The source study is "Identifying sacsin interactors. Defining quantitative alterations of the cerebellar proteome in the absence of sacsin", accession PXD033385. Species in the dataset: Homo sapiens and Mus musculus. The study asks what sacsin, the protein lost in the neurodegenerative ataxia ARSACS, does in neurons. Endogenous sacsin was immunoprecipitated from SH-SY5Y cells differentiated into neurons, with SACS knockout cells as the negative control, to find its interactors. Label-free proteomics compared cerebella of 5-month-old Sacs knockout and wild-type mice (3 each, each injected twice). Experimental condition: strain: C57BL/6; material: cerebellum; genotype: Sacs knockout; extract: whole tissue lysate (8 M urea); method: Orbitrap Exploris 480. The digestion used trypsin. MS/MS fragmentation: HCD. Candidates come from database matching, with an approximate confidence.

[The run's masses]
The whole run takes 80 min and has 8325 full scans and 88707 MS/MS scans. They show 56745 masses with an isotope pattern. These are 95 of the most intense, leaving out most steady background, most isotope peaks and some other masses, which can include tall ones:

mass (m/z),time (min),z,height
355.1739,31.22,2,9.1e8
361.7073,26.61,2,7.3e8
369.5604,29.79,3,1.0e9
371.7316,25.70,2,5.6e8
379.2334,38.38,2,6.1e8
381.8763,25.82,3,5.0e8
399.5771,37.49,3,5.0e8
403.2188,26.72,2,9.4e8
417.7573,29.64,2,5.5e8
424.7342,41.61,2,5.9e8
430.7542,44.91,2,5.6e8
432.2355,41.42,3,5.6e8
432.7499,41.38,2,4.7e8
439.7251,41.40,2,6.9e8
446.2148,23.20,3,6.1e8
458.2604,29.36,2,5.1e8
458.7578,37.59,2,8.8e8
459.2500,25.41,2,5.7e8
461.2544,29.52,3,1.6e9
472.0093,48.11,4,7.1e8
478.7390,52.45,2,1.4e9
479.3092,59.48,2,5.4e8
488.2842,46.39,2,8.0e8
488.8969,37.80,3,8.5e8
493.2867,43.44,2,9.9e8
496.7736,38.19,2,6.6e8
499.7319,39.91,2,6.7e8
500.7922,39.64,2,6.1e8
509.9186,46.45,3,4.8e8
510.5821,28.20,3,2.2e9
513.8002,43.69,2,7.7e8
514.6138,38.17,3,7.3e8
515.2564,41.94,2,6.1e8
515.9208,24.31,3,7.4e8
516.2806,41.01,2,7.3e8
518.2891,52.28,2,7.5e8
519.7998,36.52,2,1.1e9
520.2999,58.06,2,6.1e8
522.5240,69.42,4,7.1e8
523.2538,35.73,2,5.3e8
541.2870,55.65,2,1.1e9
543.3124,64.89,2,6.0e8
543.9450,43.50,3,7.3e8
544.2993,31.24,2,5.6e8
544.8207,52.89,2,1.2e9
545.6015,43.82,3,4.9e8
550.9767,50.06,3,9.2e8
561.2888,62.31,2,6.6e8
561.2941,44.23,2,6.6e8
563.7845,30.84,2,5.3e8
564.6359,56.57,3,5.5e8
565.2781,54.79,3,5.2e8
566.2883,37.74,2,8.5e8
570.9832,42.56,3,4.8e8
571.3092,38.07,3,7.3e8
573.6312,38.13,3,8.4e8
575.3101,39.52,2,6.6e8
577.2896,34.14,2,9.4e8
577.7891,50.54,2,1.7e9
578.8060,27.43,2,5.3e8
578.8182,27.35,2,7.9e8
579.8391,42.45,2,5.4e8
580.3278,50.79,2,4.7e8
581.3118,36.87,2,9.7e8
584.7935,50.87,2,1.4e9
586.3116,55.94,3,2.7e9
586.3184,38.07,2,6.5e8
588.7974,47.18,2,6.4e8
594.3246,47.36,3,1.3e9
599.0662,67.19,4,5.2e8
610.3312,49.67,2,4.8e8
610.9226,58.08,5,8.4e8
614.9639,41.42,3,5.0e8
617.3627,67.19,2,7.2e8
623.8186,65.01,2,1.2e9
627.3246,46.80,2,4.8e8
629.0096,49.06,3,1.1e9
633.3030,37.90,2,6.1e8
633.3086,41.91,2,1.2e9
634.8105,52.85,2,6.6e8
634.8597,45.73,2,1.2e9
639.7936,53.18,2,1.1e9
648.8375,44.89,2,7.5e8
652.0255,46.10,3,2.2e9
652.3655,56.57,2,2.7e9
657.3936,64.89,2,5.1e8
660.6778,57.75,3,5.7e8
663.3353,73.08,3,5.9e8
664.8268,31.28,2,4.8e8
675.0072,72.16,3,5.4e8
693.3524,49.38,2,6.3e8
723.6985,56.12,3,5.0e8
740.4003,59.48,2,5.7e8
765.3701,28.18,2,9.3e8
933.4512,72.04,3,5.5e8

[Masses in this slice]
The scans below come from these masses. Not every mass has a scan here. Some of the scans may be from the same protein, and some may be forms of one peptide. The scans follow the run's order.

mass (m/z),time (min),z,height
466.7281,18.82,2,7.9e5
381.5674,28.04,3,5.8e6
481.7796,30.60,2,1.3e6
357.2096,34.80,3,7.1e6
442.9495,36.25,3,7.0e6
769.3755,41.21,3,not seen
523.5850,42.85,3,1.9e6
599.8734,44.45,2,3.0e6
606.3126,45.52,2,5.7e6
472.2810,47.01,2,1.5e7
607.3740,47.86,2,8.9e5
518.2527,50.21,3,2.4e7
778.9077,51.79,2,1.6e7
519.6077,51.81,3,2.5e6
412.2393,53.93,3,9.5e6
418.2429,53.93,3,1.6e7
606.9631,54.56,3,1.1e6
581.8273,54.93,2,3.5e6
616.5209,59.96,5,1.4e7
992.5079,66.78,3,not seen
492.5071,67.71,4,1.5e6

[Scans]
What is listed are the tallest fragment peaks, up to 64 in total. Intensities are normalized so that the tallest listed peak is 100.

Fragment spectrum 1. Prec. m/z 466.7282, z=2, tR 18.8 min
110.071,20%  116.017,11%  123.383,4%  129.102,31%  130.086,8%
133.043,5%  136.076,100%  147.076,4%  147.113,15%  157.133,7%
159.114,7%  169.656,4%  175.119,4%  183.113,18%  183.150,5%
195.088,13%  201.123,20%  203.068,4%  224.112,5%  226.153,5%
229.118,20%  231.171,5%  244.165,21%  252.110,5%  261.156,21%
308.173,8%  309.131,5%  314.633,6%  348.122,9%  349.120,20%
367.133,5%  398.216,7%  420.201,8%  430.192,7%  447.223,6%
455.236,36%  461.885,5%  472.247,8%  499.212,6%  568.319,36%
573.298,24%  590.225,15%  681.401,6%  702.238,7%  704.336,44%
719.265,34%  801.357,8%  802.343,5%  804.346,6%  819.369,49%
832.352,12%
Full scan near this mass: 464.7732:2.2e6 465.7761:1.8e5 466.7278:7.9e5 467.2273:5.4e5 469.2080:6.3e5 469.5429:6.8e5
Rank 1: LDMTNNPK (confident)
Protein: Reticulon-3 (Rtn3, Q9ES97)
Assignments:
y(7): 819.369
y(6): 704.336
y(1)-H2O: 129.102
y(5): 573.298
y(2): 244.165
b(2): 229.118
a(2): 201.123
y(1): 147.113
DMT internal: 348.122
y(4): 472.247
y(7)-H2O: 801.357
y(1)-NH3: 130.086
y(2)-H2O: 226.153
y(7)-NH3: 802.343

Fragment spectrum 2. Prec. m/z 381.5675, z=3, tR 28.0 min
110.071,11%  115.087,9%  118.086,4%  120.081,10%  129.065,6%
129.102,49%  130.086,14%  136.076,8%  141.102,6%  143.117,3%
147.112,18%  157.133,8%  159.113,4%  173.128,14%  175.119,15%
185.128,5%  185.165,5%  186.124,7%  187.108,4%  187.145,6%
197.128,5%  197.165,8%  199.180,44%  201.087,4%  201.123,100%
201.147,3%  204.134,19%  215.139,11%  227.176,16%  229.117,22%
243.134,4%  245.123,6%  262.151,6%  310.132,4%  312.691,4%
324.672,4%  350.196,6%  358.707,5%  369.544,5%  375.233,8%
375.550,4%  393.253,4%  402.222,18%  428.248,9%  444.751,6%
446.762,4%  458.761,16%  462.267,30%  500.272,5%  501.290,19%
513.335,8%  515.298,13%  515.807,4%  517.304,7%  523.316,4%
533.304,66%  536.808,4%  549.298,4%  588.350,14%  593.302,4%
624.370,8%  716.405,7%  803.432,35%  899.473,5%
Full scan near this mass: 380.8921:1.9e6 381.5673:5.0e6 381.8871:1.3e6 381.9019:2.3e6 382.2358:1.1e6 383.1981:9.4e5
Rank 1: ILLSQAVRDK (confident)
Protein: Atlastin-1 (Atl1, Q8BH66)
Assignments:
y(1)-H2O: 129.102
a(2): 199.180
y(7): 803.432
y(7)++: 402.222
y(1): 147.112
b(2): 227.176
y(8)++: 458.761
y(5): 588.350
y(1)-NH3: 130.086
y(9)++: 515.298
y(4): 517.304
y(6): 716.405
y(6)-NH3++: 350.196
y(6)++: 358.707

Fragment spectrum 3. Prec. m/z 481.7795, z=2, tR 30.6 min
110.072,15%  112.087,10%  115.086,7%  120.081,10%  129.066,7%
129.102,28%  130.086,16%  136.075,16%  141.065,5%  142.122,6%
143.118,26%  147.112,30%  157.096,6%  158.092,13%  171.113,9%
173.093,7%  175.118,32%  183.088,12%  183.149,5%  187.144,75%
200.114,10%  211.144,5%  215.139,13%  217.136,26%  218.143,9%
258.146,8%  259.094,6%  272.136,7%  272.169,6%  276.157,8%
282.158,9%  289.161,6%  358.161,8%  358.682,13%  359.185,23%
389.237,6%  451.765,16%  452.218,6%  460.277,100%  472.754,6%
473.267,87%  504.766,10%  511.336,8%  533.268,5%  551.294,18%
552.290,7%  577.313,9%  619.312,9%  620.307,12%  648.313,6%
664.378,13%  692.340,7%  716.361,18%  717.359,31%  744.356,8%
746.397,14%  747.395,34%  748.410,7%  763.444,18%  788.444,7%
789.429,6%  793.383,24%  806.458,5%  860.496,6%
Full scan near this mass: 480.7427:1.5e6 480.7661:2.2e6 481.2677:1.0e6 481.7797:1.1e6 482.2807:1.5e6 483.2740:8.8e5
Rank 1: (carb)-RVLVYGGR (probable)
Protein: Dihydropteridine reductase (Qdpr, Q8BVI4)
Assignments:
p-NH3++: 473.267
y(1): 175.118
y(5): 551.294
y(7): 763.444
immonium Y: 136.075
y(6): 664.378
y(1)-NH3: 158.092
immonium R-NH3: 112.087
b(1): 200.114
b(2)-NH3: 282.158
b(4): 511.336
y(3)-NH3: 272.136
b(7): 788.444
y(3): 289.161
y(4): 452.218

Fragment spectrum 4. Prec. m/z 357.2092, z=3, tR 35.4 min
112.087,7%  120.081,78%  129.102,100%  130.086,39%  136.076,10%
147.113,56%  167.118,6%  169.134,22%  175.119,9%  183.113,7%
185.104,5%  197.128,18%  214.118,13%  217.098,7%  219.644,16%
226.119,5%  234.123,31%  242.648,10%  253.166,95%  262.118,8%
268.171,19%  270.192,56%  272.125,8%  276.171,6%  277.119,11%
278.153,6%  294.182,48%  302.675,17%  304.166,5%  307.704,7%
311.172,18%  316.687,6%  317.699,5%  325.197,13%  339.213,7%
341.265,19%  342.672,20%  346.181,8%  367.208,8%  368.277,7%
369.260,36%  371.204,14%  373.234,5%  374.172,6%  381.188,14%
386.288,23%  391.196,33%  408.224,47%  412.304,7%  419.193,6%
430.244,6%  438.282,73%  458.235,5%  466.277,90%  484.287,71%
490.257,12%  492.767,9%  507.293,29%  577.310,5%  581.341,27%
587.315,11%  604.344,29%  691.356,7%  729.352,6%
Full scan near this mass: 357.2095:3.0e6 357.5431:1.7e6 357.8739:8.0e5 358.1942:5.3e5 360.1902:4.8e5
Rank 1: LRVD(-h2o)PVNFK (probable)
Protein: Hemoglobin subunit alpha (Hba, P01942) (or a close relative)
Assignments:
y(1)-H2O: 129.102
b(2)-NH3: 253.166
b(4): 466.277
immonium F: 120.081
a(4): 438.282
b(2): 270.192
y(1): 147.113
y(2): 294.182
y(3): 408.224
y(1)-NH3: 130.086
b(3): 369.260
y(3)-NH3: 391.196
NF-CO internal: 234.123
y(4): 507.293
y(5): 604.344
PV-CO internal: 169.134
y(6)-NH3++: 342.672
a(3): 341.265
PVN internal: 311.172
PV internal: 197.128
y(5)++: 302.675
VN internal: 214.118
y(5)-NH3: 587.315
NF internal: 262.118
immonium R-NH3: 112.087
y(2)-H2O: 276.171

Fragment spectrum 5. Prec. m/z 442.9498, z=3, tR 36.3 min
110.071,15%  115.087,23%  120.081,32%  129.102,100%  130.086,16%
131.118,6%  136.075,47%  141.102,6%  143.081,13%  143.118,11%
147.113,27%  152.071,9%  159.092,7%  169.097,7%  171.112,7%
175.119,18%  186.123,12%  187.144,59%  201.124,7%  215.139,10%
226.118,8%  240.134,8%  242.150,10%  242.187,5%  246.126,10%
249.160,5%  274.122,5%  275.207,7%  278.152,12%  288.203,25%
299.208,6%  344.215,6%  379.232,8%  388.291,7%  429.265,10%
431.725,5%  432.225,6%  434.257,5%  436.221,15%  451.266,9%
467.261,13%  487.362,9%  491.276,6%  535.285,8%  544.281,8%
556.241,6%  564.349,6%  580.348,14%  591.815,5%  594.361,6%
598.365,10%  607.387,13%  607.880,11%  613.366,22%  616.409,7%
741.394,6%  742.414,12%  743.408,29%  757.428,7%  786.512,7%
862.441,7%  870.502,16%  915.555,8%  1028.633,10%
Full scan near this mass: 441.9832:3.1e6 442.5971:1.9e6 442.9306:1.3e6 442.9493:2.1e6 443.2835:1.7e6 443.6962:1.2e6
Rank 1: IGKIEGLEVLKK (confident)
Protein: Protein phosphatase 1 regulatory subunit 7 (Ppp1r7, Q3UM45)
Assignments:
y(1)-H2O: 129.102
y(1): 147.113
y(1)-NH3: 130.086
b(6)-H2O: 580.348
y(11)++: 607.387
a(2): 143.118
y(9): 1028.633
b(6): 598.365
y(4): 487.362
y(8): 915.555
y(7): 786.512
y(3): 388.291
y(5): 616.409
y(2): 275.207
b(2): 171.112
b(3): 299.208
b(3)-H2O++: 141.102

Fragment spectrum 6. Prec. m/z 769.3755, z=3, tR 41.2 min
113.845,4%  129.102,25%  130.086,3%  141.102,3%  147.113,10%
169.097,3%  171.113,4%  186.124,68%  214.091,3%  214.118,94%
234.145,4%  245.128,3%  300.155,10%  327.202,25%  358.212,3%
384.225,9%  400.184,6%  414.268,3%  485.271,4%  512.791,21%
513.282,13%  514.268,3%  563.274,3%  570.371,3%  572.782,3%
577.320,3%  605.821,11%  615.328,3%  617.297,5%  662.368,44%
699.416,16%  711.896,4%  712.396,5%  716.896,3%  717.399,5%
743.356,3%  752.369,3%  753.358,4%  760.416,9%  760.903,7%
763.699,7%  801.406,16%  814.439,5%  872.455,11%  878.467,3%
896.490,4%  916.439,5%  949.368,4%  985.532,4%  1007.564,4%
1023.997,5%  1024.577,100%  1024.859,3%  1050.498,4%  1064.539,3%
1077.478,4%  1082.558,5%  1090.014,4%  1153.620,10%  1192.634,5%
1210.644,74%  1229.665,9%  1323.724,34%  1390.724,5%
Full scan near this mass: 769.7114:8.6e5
Rank 1: KMEEVCGGDKPFLAPNDLQSK (probable)
Protein: Atlastin-1 (Atl1, Q8BH66)
Assignments:
y(1)-H2O: 129.102
y(7): 801.406
y(8): 872.455
y(1): 147.113
y(11): 1229.665
p-NH3+++: 763.699
b(5): 617.297
b(17)++: 916.439
y(19)++: 1023.997
y(9): 985.532
b(9): 949.368
b(10): 1077.478
y(2): 234.145
b(14)++: 753.358
y(11)++: 615.328
y(1)-NH3: 130.086

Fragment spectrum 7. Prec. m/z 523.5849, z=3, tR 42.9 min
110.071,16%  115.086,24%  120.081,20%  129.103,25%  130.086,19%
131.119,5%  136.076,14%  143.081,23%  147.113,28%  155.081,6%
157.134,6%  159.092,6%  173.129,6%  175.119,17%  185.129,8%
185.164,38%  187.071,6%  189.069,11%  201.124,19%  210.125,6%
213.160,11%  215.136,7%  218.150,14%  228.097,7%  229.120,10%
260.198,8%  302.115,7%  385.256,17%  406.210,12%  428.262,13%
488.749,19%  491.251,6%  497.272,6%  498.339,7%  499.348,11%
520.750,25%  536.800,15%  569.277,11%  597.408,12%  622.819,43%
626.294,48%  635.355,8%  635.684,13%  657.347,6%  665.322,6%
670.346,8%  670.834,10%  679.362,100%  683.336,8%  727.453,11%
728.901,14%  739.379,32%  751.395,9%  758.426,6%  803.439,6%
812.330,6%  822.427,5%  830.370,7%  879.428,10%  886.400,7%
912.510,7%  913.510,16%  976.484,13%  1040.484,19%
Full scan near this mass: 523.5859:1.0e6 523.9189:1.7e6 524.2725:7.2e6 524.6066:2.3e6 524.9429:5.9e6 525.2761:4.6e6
Rank 1: AALDGTPGM(ox)IGYGMAK (confident)
Protein: Dihydropteridine reductase (Qdpr, Q8BVI4)
Assignments:
y(6): 626.294
y(7): 739.379
y(1): 147.113
y(10)++: 520.750
y(1)-H2O: 129.103
a(2): 115.086
b(2): 143.081
y(10)-CH4SO++: 488.749
y(2)-NH3: 201.124
y(10): 1040.484
y(1)-NH3: 130.086
y(2): 218.150
immonium Y: 136.076
y(10)-CH4SO: 976.484
y(4): 406.210
y(5): 569.277
b(8): 683.336
b(9): 830.370
PGM(ox) internal: 302.115
b(8)-H2O: 665.322

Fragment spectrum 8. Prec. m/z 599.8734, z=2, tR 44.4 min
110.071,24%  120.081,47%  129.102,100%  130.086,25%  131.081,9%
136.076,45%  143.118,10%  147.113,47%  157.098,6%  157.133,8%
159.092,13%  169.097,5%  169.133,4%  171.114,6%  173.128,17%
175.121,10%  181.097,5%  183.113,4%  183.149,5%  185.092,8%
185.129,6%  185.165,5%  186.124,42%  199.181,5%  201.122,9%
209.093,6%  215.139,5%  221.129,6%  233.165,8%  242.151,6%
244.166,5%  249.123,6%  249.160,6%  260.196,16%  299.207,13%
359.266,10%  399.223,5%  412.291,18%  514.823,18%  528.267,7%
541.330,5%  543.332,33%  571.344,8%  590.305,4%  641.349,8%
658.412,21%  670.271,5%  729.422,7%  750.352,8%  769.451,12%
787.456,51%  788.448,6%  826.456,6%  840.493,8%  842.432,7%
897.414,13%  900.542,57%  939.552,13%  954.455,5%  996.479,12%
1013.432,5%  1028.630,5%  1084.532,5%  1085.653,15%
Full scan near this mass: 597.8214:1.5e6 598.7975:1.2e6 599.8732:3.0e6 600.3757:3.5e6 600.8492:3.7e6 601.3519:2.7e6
Compared with scan 5, this peptide measures about 128.10 Da lighter. The peaks in common include that scan's b(2), b(3) and y(1). Shifted by that mass: that scan's y(3) to 260.196 (y(2) here), y(4) to 359.266 (y(3) here), y(7) to 658.412 (y(6) here), y(8) to 787.456 (y(7) here), y(9) to 900.542 (y(8) here).
Rank 1: IGKIEGLEVLK (confident)
Protein: Protein phosphatase 1 regulatory subunit 7 (Ppp1r7, Q3UM45)
Assignments:
y(1)-H2O: 129.102
y(8): 900.542
y(7): 787.456
y(1): 147.113
GK internal: 186.124
y(10)++: 543.332
y(1)-NH3: 130.086
y(6): 658.412
y(9)++: 514.823
b(4): 412.291
y(2): 260.196
y(10): 1085.653
b(9): 939.552
b(3): 299.207
y(7)-H2O: 769.451
y(3): 359.266
a(2): 143.118
b(8): 840.493
b(2): 171.114
y(9): 1028.630
b(5): 541.330
GLEV internal: 399.223

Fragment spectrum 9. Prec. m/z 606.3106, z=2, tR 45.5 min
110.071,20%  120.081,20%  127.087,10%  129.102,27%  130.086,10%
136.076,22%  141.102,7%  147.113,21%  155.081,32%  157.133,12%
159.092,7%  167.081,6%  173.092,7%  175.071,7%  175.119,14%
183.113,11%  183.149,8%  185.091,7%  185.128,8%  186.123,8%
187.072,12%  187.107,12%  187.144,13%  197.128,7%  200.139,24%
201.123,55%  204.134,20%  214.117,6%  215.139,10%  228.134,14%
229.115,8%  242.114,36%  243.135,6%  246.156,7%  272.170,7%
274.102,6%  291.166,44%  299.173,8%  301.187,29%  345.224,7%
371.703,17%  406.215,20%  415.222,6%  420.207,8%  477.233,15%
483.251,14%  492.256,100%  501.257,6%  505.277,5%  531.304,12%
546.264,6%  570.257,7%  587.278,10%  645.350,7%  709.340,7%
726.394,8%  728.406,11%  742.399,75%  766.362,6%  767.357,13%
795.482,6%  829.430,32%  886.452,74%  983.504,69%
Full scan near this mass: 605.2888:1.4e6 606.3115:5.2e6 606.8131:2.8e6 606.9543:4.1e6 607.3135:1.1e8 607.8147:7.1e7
Rank 1: DLPGSPNWVAR (confident)
Protein: Cadherin-15 (Cdh15, P33146)
Assignments:
y(9)++: 492.256
y(6): 742.399
y(8): 886.452
y(9): 983.504
a(2): 201.123
PGS internal: 242.114
y(7): 829.430
PG internal: 155.081
y(7)-H2O++: 406.215
y(6)++: 371.703
y(9)-H2O++: 483.251
y(1): 175.119
y(4): 531.304
PG-CO internal: 127.087
b(2): 229.115
y(5): 645.350
y(2): 246.156
SP internal: 185.091
y(3): 345.224
immonium W: 159.092
SP-H2O internal: 167.081
y(7)++: 415.222

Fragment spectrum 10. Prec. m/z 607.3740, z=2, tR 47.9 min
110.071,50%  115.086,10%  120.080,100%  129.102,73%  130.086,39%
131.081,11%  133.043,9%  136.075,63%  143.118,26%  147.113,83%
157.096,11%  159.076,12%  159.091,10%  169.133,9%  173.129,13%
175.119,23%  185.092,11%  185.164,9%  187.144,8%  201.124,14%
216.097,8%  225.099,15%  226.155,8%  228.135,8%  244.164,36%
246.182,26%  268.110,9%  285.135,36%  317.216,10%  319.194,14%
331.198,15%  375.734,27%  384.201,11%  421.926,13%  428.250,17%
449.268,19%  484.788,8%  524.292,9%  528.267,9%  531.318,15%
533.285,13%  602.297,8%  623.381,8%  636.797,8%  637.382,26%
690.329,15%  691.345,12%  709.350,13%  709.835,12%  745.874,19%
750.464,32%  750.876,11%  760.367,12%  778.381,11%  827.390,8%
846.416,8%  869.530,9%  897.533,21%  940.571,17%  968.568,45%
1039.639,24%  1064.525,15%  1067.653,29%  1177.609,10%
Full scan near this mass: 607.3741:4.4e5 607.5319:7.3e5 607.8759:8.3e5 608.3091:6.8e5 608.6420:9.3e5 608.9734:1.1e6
Rank 1: RGPVNIIFAVK (confident)
Protein: UPF0606 protein KIAA1549 (Kiaa1549, Q68FD9)
Assignments:
immonium F: 120.080
y(1): 147.113
y(1)-H2O: 129.102
b(9): 968.568
y(1)-NH3: 130.086
b(7): 750.464
b(10): 1067.653
b(7)++: 375.734
y(2): 246.182
b(6): 637.382
a(10): 1039.639
b(8): 897.533
b(8)++: 449.268
a(9): 940.571
b(6)++: 319.194
y(3): 317.216
b(5): 524.292
b(9)++: 484.788

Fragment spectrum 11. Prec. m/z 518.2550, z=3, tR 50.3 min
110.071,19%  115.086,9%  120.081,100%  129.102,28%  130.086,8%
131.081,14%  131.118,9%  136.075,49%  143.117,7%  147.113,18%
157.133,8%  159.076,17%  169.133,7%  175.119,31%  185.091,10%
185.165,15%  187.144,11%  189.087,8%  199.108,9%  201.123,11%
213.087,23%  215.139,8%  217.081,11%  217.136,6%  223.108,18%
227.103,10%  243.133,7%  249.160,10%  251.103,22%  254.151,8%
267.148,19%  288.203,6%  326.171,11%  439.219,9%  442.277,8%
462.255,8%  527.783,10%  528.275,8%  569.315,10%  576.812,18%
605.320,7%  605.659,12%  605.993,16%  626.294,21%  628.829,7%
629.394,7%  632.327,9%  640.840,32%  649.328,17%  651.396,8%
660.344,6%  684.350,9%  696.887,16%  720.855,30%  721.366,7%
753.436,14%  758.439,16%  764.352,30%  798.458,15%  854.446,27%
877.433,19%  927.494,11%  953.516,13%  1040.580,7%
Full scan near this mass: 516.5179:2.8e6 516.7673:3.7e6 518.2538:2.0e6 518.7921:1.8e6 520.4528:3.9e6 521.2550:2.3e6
Rank 1: AALDGTPGMIGYGMAK (possible)
Protein: Dihydropteridine reductase (Qdpr, Q8BVI4), if the peptide is right
Assignments:
immonium Y: 136.075
y(1)-H2O: 129.102
y(6): 626.294
y(1): 147.113
y(2)-NH3: 201.123
a(2): 115.086
y(1)-NH3: 130.086

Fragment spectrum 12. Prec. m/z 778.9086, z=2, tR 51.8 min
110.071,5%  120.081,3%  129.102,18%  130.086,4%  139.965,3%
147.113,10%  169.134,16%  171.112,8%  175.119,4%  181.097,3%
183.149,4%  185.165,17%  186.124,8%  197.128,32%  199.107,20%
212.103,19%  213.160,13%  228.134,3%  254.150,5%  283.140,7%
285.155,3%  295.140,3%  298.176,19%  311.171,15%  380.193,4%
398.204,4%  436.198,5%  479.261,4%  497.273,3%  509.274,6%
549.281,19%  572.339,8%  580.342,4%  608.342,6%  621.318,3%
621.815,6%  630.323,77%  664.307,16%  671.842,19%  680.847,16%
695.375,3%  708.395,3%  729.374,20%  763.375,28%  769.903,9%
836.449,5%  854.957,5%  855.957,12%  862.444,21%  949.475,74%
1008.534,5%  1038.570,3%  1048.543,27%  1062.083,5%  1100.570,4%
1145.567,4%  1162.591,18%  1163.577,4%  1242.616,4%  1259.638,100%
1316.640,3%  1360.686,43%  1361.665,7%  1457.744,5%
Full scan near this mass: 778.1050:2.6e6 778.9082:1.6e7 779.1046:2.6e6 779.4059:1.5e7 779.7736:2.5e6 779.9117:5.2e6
Rank 1: VPTPNVSVVDLTC(cam)R (confident)
Protein: Glyceraldehyde-3-phosphate dehydrogenase (Gapdh, P16858) (or a close relative)
Assignments:
y(11): 1259.638
y(11)++: 630.323
y(8): 949.475
y(12): 1360.686
b(2): 197.128
y(6): 763.375
y(9): 1048.543
y(7): 862.444
y(13)++: 729.374
PT internal: 199.107
y(4): 549.281
y(12)-H2O++: 671.842
PN internal: 212.103
b(3): 298.176
y(10): 1162.591
a(2): 169.134
y(12)++: 680.847
y(5): 664.307
PNV internal: 311.171
p-H2O++: 769.903
PT-CO internal: 171.112
b(5): 509.274
b(6): 608.342
y(11)-NH3++: 621.815
y(13): 1457.744
y(3): 436.198
b(10): 1008.534
PNVS internal: 398.204
y(10)-NH3: 1145.567
y(1): 175.119
a(6): 580.342
y(11)-NH3: 1242.616
PNVSV internal: 497.273
PT-H2O internal: 181.097
y(11)-H2O++: 621.318
b(7): 695.375

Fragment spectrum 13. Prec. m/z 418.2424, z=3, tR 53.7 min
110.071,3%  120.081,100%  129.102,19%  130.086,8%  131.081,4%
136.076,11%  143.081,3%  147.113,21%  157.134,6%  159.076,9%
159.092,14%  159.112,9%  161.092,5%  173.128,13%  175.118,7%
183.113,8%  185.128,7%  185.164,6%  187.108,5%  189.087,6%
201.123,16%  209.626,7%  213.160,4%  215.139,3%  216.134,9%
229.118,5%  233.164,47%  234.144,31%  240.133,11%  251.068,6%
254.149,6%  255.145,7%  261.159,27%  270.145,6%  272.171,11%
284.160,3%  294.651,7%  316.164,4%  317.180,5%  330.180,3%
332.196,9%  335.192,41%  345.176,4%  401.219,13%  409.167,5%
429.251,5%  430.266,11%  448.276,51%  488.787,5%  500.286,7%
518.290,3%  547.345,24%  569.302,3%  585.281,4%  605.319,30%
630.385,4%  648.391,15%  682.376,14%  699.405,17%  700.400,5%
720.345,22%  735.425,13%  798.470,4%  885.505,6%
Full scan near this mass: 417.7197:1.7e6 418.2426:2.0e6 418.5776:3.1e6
Rank 1: FLASVSTVLTSK (possible); or FIASVSTVLTSK (possible)
Leucine and isoleucine cannot be told apart here.
Protein: Hemoglobin subunit alpha (Hba, P01942) (or a close relative)
Assignments for the first candidate:
immonium F: 120.081
y(4): 448.276
a(2): 233.164
y(3): 335.192
y(2): 234.144
b(2): 261.159
y(5): 547.345
y(1): 147.113
y(1)-H2O: 129.102
TV internal: 201.123
y(6): 648.391
y(3)-H2O++: 159.092
b(4)-H2O: 401.219
TV-CO internal: 173.128
y(7): 735.425
y(4)-H2O: 430.266
SV-CO internal: 159.112
AS internal: 159.076
b(3): 332.196
y(2)-H2O: 216.134
y(1)-NH3: 130.086
TV-H2O internal: 183.113
LA internal: 185.128
b(5)-H2O: 500.286
LA-CO internal: 157.134
ST internal: 189.087
VL-CO internal: 185.164
SV internal: 187.108
ST-CO internal: 161.092
y(3)-H2O: 317.180
AS-CO internal: 131.081
VL internal: 213.160
y(6)-H2O: 630.385
ASVS internal: 345.176
LT internal: 215.139

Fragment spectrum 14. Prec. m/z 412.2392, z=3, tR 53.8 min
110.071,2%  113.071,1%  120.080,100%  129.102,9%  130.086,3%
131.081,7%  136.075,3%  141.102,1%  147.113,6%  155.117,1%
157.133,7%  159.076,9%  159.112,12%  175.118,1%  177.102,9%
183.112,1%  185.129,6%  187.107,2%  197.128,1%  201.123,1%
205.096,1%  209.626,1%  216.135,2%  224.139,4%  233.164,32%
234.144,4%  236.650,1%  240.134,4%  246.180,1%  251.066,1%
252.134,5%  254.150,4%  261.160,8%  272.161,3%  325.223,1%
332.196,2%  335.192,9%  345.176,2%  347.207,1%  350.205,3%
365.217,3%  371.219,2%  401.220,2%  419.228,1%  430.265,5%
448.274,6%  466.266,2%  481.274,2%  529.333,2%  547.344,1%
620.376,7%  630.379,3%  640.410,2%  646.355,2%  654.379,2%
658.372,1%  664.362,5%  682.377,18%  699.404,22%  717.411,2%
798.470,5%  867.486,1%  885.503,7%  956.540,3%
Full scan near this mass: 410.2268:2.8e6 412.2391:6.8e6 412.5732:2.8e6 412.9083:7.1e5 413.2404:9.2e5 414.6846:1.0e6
Rank 1: FLASVST(-h2o)VLTSK (possible); or FIASVST(-h2o)VLTSK (possible)
Leucine and isoleucine cannot be told apart here.
Protein: Hemoglobin subunit alpha (Hba, P01942) (or a close relative)
Assignments for the first candidate:
immonium F: 120.080
a(2): 233.164
y(7)-H2O: 699.404
SV-CO internal: 159.112
y(3): 335.192
AS internal: 159.076
y(1)-H2O: 129.102
b(2): 261.160
y(9)-H2O: 885.503
AS-CO internal: 131.081
LA-CO internal: 157.133
LA internal: 185.129
y(1): 147.113
y(4): 448.274
y(8)-H2O: 798.470
y(4)-H2O: 430.265
y(2): 234.144
LAS-H2O internal: 254.150
y(6): 630.379
y(1)-NH3: 130.086
LAS internal: 272.161
y(10)-H2O: 956.540
y(7)-H2O++: 350.205
y(2)-H2O: 216.135
SV internal: 187.107
ASVS internal: 345.176
b(4)-H2O: 401.220
y(5)-H2O: 529.333
b(3): 332.196
y(7): 717.411
b(4): 419.228
y(5): 547.344
T(-h2o)V-CO internal: 155.117
T(-h2o)V internal: 183.112

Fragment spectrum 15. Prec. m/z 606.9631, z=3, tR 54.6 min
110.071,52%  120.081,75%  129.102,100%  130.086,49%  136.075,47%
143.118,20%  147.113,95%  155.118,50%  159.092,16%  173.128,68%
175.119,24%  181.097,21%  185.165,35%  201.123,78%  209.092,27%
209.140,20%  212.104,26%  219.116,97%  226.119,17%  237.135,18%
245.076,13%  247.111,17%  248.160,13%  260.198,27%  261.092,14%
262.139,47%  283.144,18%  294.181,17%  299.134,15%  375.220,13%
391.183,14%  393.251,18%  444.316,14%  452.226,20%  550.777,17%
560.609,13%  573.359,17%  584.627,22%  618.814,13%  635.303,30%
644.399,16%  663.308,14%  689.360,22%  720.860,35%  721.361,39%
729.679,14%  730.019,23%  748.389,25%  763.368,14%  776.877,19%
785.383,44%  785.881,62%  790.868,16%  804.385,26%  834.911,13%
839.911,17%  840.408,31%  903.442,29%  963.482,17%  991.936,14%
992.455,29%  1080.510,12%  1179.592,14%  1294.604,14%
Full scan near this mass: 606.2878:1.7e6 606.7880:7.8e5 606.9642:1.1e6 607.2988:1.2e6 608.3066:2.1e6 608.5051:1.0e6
Rank 1: SLLPNSSQDELMEVEK (probable)
Protein: Serine/arginine repetitive matrix protein 2 (Srrm2, Q8BTI8)
Assignments:
y(1)-H2O: 129.102
y(1): 147.113
b(2): 201.123
a(2): 173.128
y(1)-NH3: 130.086
y(5): 635.303
y(8): 992.455
y(6): 748.389
b(4)-H2O: 393.251
PNS internal: 299.134
y(11): 1294.604
y(3): 375.220

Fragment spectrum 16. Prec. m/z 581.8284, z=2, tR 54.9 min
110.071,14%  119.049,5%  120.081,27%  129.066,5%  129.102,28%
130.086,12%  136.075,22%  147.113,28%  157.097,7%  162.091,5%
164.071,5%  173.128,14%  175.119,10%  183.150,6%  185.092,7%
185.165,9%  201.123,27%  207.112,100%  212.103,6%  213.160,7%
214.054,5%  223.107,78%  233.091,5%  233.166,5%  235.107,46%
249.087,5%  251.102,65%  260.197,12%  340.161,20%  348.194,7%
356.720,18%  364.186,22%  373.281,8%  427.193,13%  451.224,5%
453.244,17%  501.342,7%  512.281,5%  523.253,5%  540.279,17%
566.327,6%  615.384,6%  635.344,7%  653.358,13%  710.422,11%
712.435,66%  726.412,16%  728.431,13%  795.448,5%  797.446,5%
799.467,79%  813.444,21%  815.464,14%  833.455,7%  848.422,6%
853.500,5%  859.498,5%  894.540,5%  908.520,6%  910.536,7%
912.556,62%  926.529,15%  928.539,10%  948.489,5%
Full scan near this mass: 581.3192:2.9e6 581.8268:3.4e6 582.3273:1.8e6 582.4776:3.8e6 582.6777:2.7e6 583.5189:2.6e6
Rank 1: no peptide assigned

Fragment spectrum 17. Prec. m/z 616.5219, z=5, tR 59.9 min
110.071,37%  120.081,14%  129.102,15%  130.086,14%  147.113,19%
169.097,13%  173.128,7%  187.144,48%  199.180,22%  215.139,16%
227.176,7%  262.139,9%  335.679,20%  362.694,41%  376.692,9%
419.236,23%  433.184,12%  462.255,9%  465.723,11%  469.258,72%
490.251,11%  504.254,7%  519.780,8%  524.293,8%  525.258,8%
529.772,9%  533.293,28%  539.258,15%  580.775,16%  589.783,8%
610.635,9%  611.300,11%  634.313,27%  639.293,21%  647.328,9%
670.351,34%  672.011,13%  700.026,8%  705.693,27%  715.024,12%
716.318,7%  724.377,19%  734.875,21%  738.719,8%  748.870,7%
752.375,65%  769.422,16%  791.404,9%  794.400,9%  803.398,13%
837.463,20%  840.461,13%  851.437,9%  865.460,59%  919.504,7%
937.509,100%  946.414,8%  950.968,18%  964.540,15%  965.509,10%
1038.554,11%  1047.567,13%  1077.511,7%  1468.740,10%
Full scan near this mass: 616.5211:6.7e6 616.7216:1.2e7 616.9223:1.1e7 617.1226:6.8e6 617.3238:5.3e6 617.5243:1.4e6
Rank 1: LLS(fo)HC(cam)LLVTLASHHPADFTPAVHASLDK (likely); or (fo)-LLSHC(cam)LLVTLASHHPADFTPAVHASLDK (unlikely)
Too few site-determining ions to place the modification firmly.
Protein: Hemoglobin subunit alpha (Hba, P01942) (or a close relative)
Assignments for the first candidate:
y(9): 937.509
y(9)++: 469.258
b(6): 752.375
b(7): 865.460
TL-CO internal: 187.144
immonium H: 110.071
y(6): 670.351
y(5): 533.293
y(20)+++: 705.693
y(18)+++: 634.313
a(2): 199.180
y(14)++: 734.875
b(5): 639.293
a(7): 837.463
y(6)++: 335.679
a(6): 724.377
y(1): 147.113
y(18)++: 950.968
TL internal: 215.139
y(7): 769.422
y(1)-H2O: 129.102
immonium F: 120.081
y(1)-NH3: 130.086
y(8): 840.461
y(15)++: 803.398
y(19)+++: 672.011
b(9)-H2O: 1047.567
PA internal: 169.097
y(14)+++: 490.251
a(5): 611.300
y(10): 1038.554
y(14): 1468.740
y(15)-H2O++: 794.400
b(6)++: 376.692
y(2): 262.139
y(4): 462.255
y(17)+++: 610.635
y(21)+++: 738.719
y(10)++: 519.780
b(2): 227.176
y(9)-H2O: 919.504

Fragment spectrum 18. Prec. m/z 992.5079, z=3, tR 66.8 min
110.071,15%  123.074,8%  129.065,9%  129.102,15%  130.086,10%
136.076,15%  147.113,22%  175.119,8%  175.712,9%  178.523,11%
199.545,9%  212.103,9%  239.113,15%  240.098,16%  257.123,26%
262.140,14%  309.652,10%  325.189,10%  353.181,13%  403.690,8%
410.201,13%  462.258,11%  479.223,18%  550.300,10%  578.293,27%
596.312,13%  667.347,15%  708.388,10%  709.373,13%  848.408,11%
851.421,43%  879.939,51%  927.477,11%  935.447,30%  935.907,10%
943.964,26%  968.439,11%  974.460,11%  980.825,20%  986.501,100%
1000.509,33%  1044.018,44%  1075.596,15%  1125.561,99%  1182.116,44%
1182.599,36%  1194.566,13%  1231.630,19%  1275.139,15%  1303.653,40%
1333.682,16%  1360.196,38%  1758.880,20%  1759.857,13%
Rank 1: QQLGSVIYSIQGPGVDEEPRNVFSIDK (confident)
Protein: Cadherin-15 (Cdh15, P33146)
Assignments:
p-H2O+++: 986.501
y(20)++: 1125.561
y(16)++: 879.939
y(21)++: 1182.116
y(19)++: 1044.018
y(15)++: 851.421
y(24)++: 1303.653
y(25)++: 1360.196
y(18)++: 1000.509
y(17)-NH3++: 935.447
b(2): 257.123
y(17)++: 943.964
y(1): 147.113
y(16): 1758.880
y(22)++: 1231.630
y(11): 1333.682
b(2)-NH3: 240.098
y(11)++: 667.347
y(1)-H2O: 129.102
immonium Y: 136.076
y(9): 1075.596
y(23)++: 1275.139
b(2)-H2O: 239.113
y(2): 262.140
b(3)-NH3: 353.181
b(4)-NH3: 410.201
b(6)-NH3: 596.312
y(4): 462.258
y(1)-NH3: 130.086
y(6): 708.388
GPG internal: 212.103

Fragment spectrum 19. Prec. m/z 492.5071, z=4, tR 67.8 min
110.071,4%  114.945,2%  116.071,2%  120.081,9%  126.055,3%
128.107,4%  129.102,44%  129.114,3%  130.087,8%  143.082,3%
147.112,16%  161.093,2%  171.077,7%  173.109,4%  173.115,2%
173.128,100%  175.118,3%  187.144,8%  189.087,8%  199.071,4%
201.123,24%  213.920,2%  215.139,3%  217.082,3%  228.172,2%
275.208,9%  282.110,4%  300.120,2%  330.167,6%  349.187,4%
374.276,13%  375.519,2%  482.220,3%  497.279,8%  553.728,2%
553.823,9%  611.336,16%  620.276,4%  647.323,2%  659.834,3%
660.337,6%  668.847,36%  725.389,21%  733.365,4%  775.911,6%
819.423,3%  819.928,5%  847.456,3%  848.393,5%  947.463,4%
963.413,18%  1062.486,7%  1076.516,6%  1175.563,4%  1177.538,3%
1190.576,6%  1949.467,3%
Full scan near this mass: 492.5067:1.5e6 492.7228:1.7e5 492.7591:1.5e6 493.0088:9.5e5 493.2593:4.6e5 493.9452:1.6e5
Rank 1: SIESTLDDLFRNSDVKK (confident)
Protein: Agrin (Agrn, A2ASQ1)
Assignments:
a(2): 173.128
y(1)-H2O: 129.102
y(11)++: 668.847
b(2): 201.123
y(12)++: 725.389
y(10)++: 611.336
y(1): 147.112
y(3): 374.276
immonium F: 120.081
y(9)++: 553.823
y(2): 275.208
y(1)-NH3: 130.087
ST internal: 189.087
y(8)++: 497.279
TL-CO internal: 187.144
ST-H2O internal: 171.077
y(13)++: 775.911
y(11)-NH3++: 660.337
b(3): 330.167
y(14)++ 13C: 819.928
ES-H2O internal: 199.071
immonium R: 129.114
y(11)-H2O++: 659.834
TL internal: 215.139
y(14)++: 819.423
ES internal: 217.082
ST-CO internal: 161.093
VK internal: 228.172

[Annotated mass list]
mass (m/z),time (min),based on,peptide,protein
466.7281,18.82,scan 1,LDMTNNPK,Rtn3
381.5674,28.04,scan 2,ILLSQAVRDK,Atl1
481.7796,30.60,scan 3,(carb)-RVLVYGGR,Qdpr
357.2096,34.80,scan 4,LRVD(-h2o)PVNFK,Hba (or a close relative)
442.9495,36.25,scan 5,IGKIEGLEVLKK,Ppp1r7
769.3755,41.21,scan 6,KMEEVCGGDKPFLAPNDLQSK,Atl1
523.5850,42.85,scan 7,AALDGTPGM(ox)IGYGMAK,Qdpr
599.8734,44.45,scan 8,IGKIEGLEVLK,Ppp1r7
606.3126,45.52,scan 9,DLPGSPNWVAR,Cdh15
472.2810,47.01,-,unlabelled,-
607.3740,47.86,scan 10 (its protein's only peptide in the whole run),RGPVNIIFAVK,Kiaa1549 (rests on one peptide)
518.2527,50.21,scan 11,AALDGTPGMIGYGMAK (uncertain),"Qdpr, if the peptide is right"
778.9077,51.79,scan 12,VPTPNVSVVDLTC(cam)R,Gapdh (or a close relative)
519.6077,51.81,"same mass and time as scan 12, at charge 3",VPTPNVSVVDLTC(cam)R,Gapdh (or a close relative)
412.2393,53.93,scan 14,FLASVST(-h2o)VLTSK (I or L uncertain),Hba (or a close relative)
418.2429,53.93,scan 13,FLASVSTVLTSK (I or L uncertain),Hba (or a close relative)
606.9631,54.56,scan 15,SLLPNSSQDELMEVEK,Srrm2
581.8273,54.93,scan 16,unlabelled,-
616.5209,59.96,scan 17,LLS(fo)HC(cam)LLVTLASHHPADFTPAVHASLDK (site uncertain),Hba (or a close relative)
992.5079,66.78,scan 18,QQLGSVIYSIQGPGVDEEPRNVFSIDK,Cdh15
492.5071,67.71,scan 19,SIESTLDDLFRNSDVKK,Agrn

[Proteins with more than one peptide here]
- Scans 2 and 6: 2 peptides of Atlastin-1 (Atl1, Q8BH66). These scans cover residues 56-65 and 370-390 of its 558 residues.
- Scans 3 and 7: 2 peptides of Dihydropteridine reductase (Qdpr, Q8BVI4). These scans cover residues 9-16 and 136-151 of its 241 residues. Scan 11 may belong here too.
- Scans 4, 13, 14 and 17: 3 peptides of Hemoglobin subunit alpha (Hba, P01942). These scans cover residues 92-140 of its 142 residues. 2 of the peptides could also come from a close relative.
- Scans 5 and 8: 2 peptides of Protein phosphatase 1 regulatory subunit 7 (Ppp1r7, Q3UM45). These scans cover residues 89-100 of its 361 residues.
- Scans 9 and 18: 2 peptides of Cadherin-15 (Cdh15, P33146). These scans cover residues 72-98 and 286-296 of its 784 residues.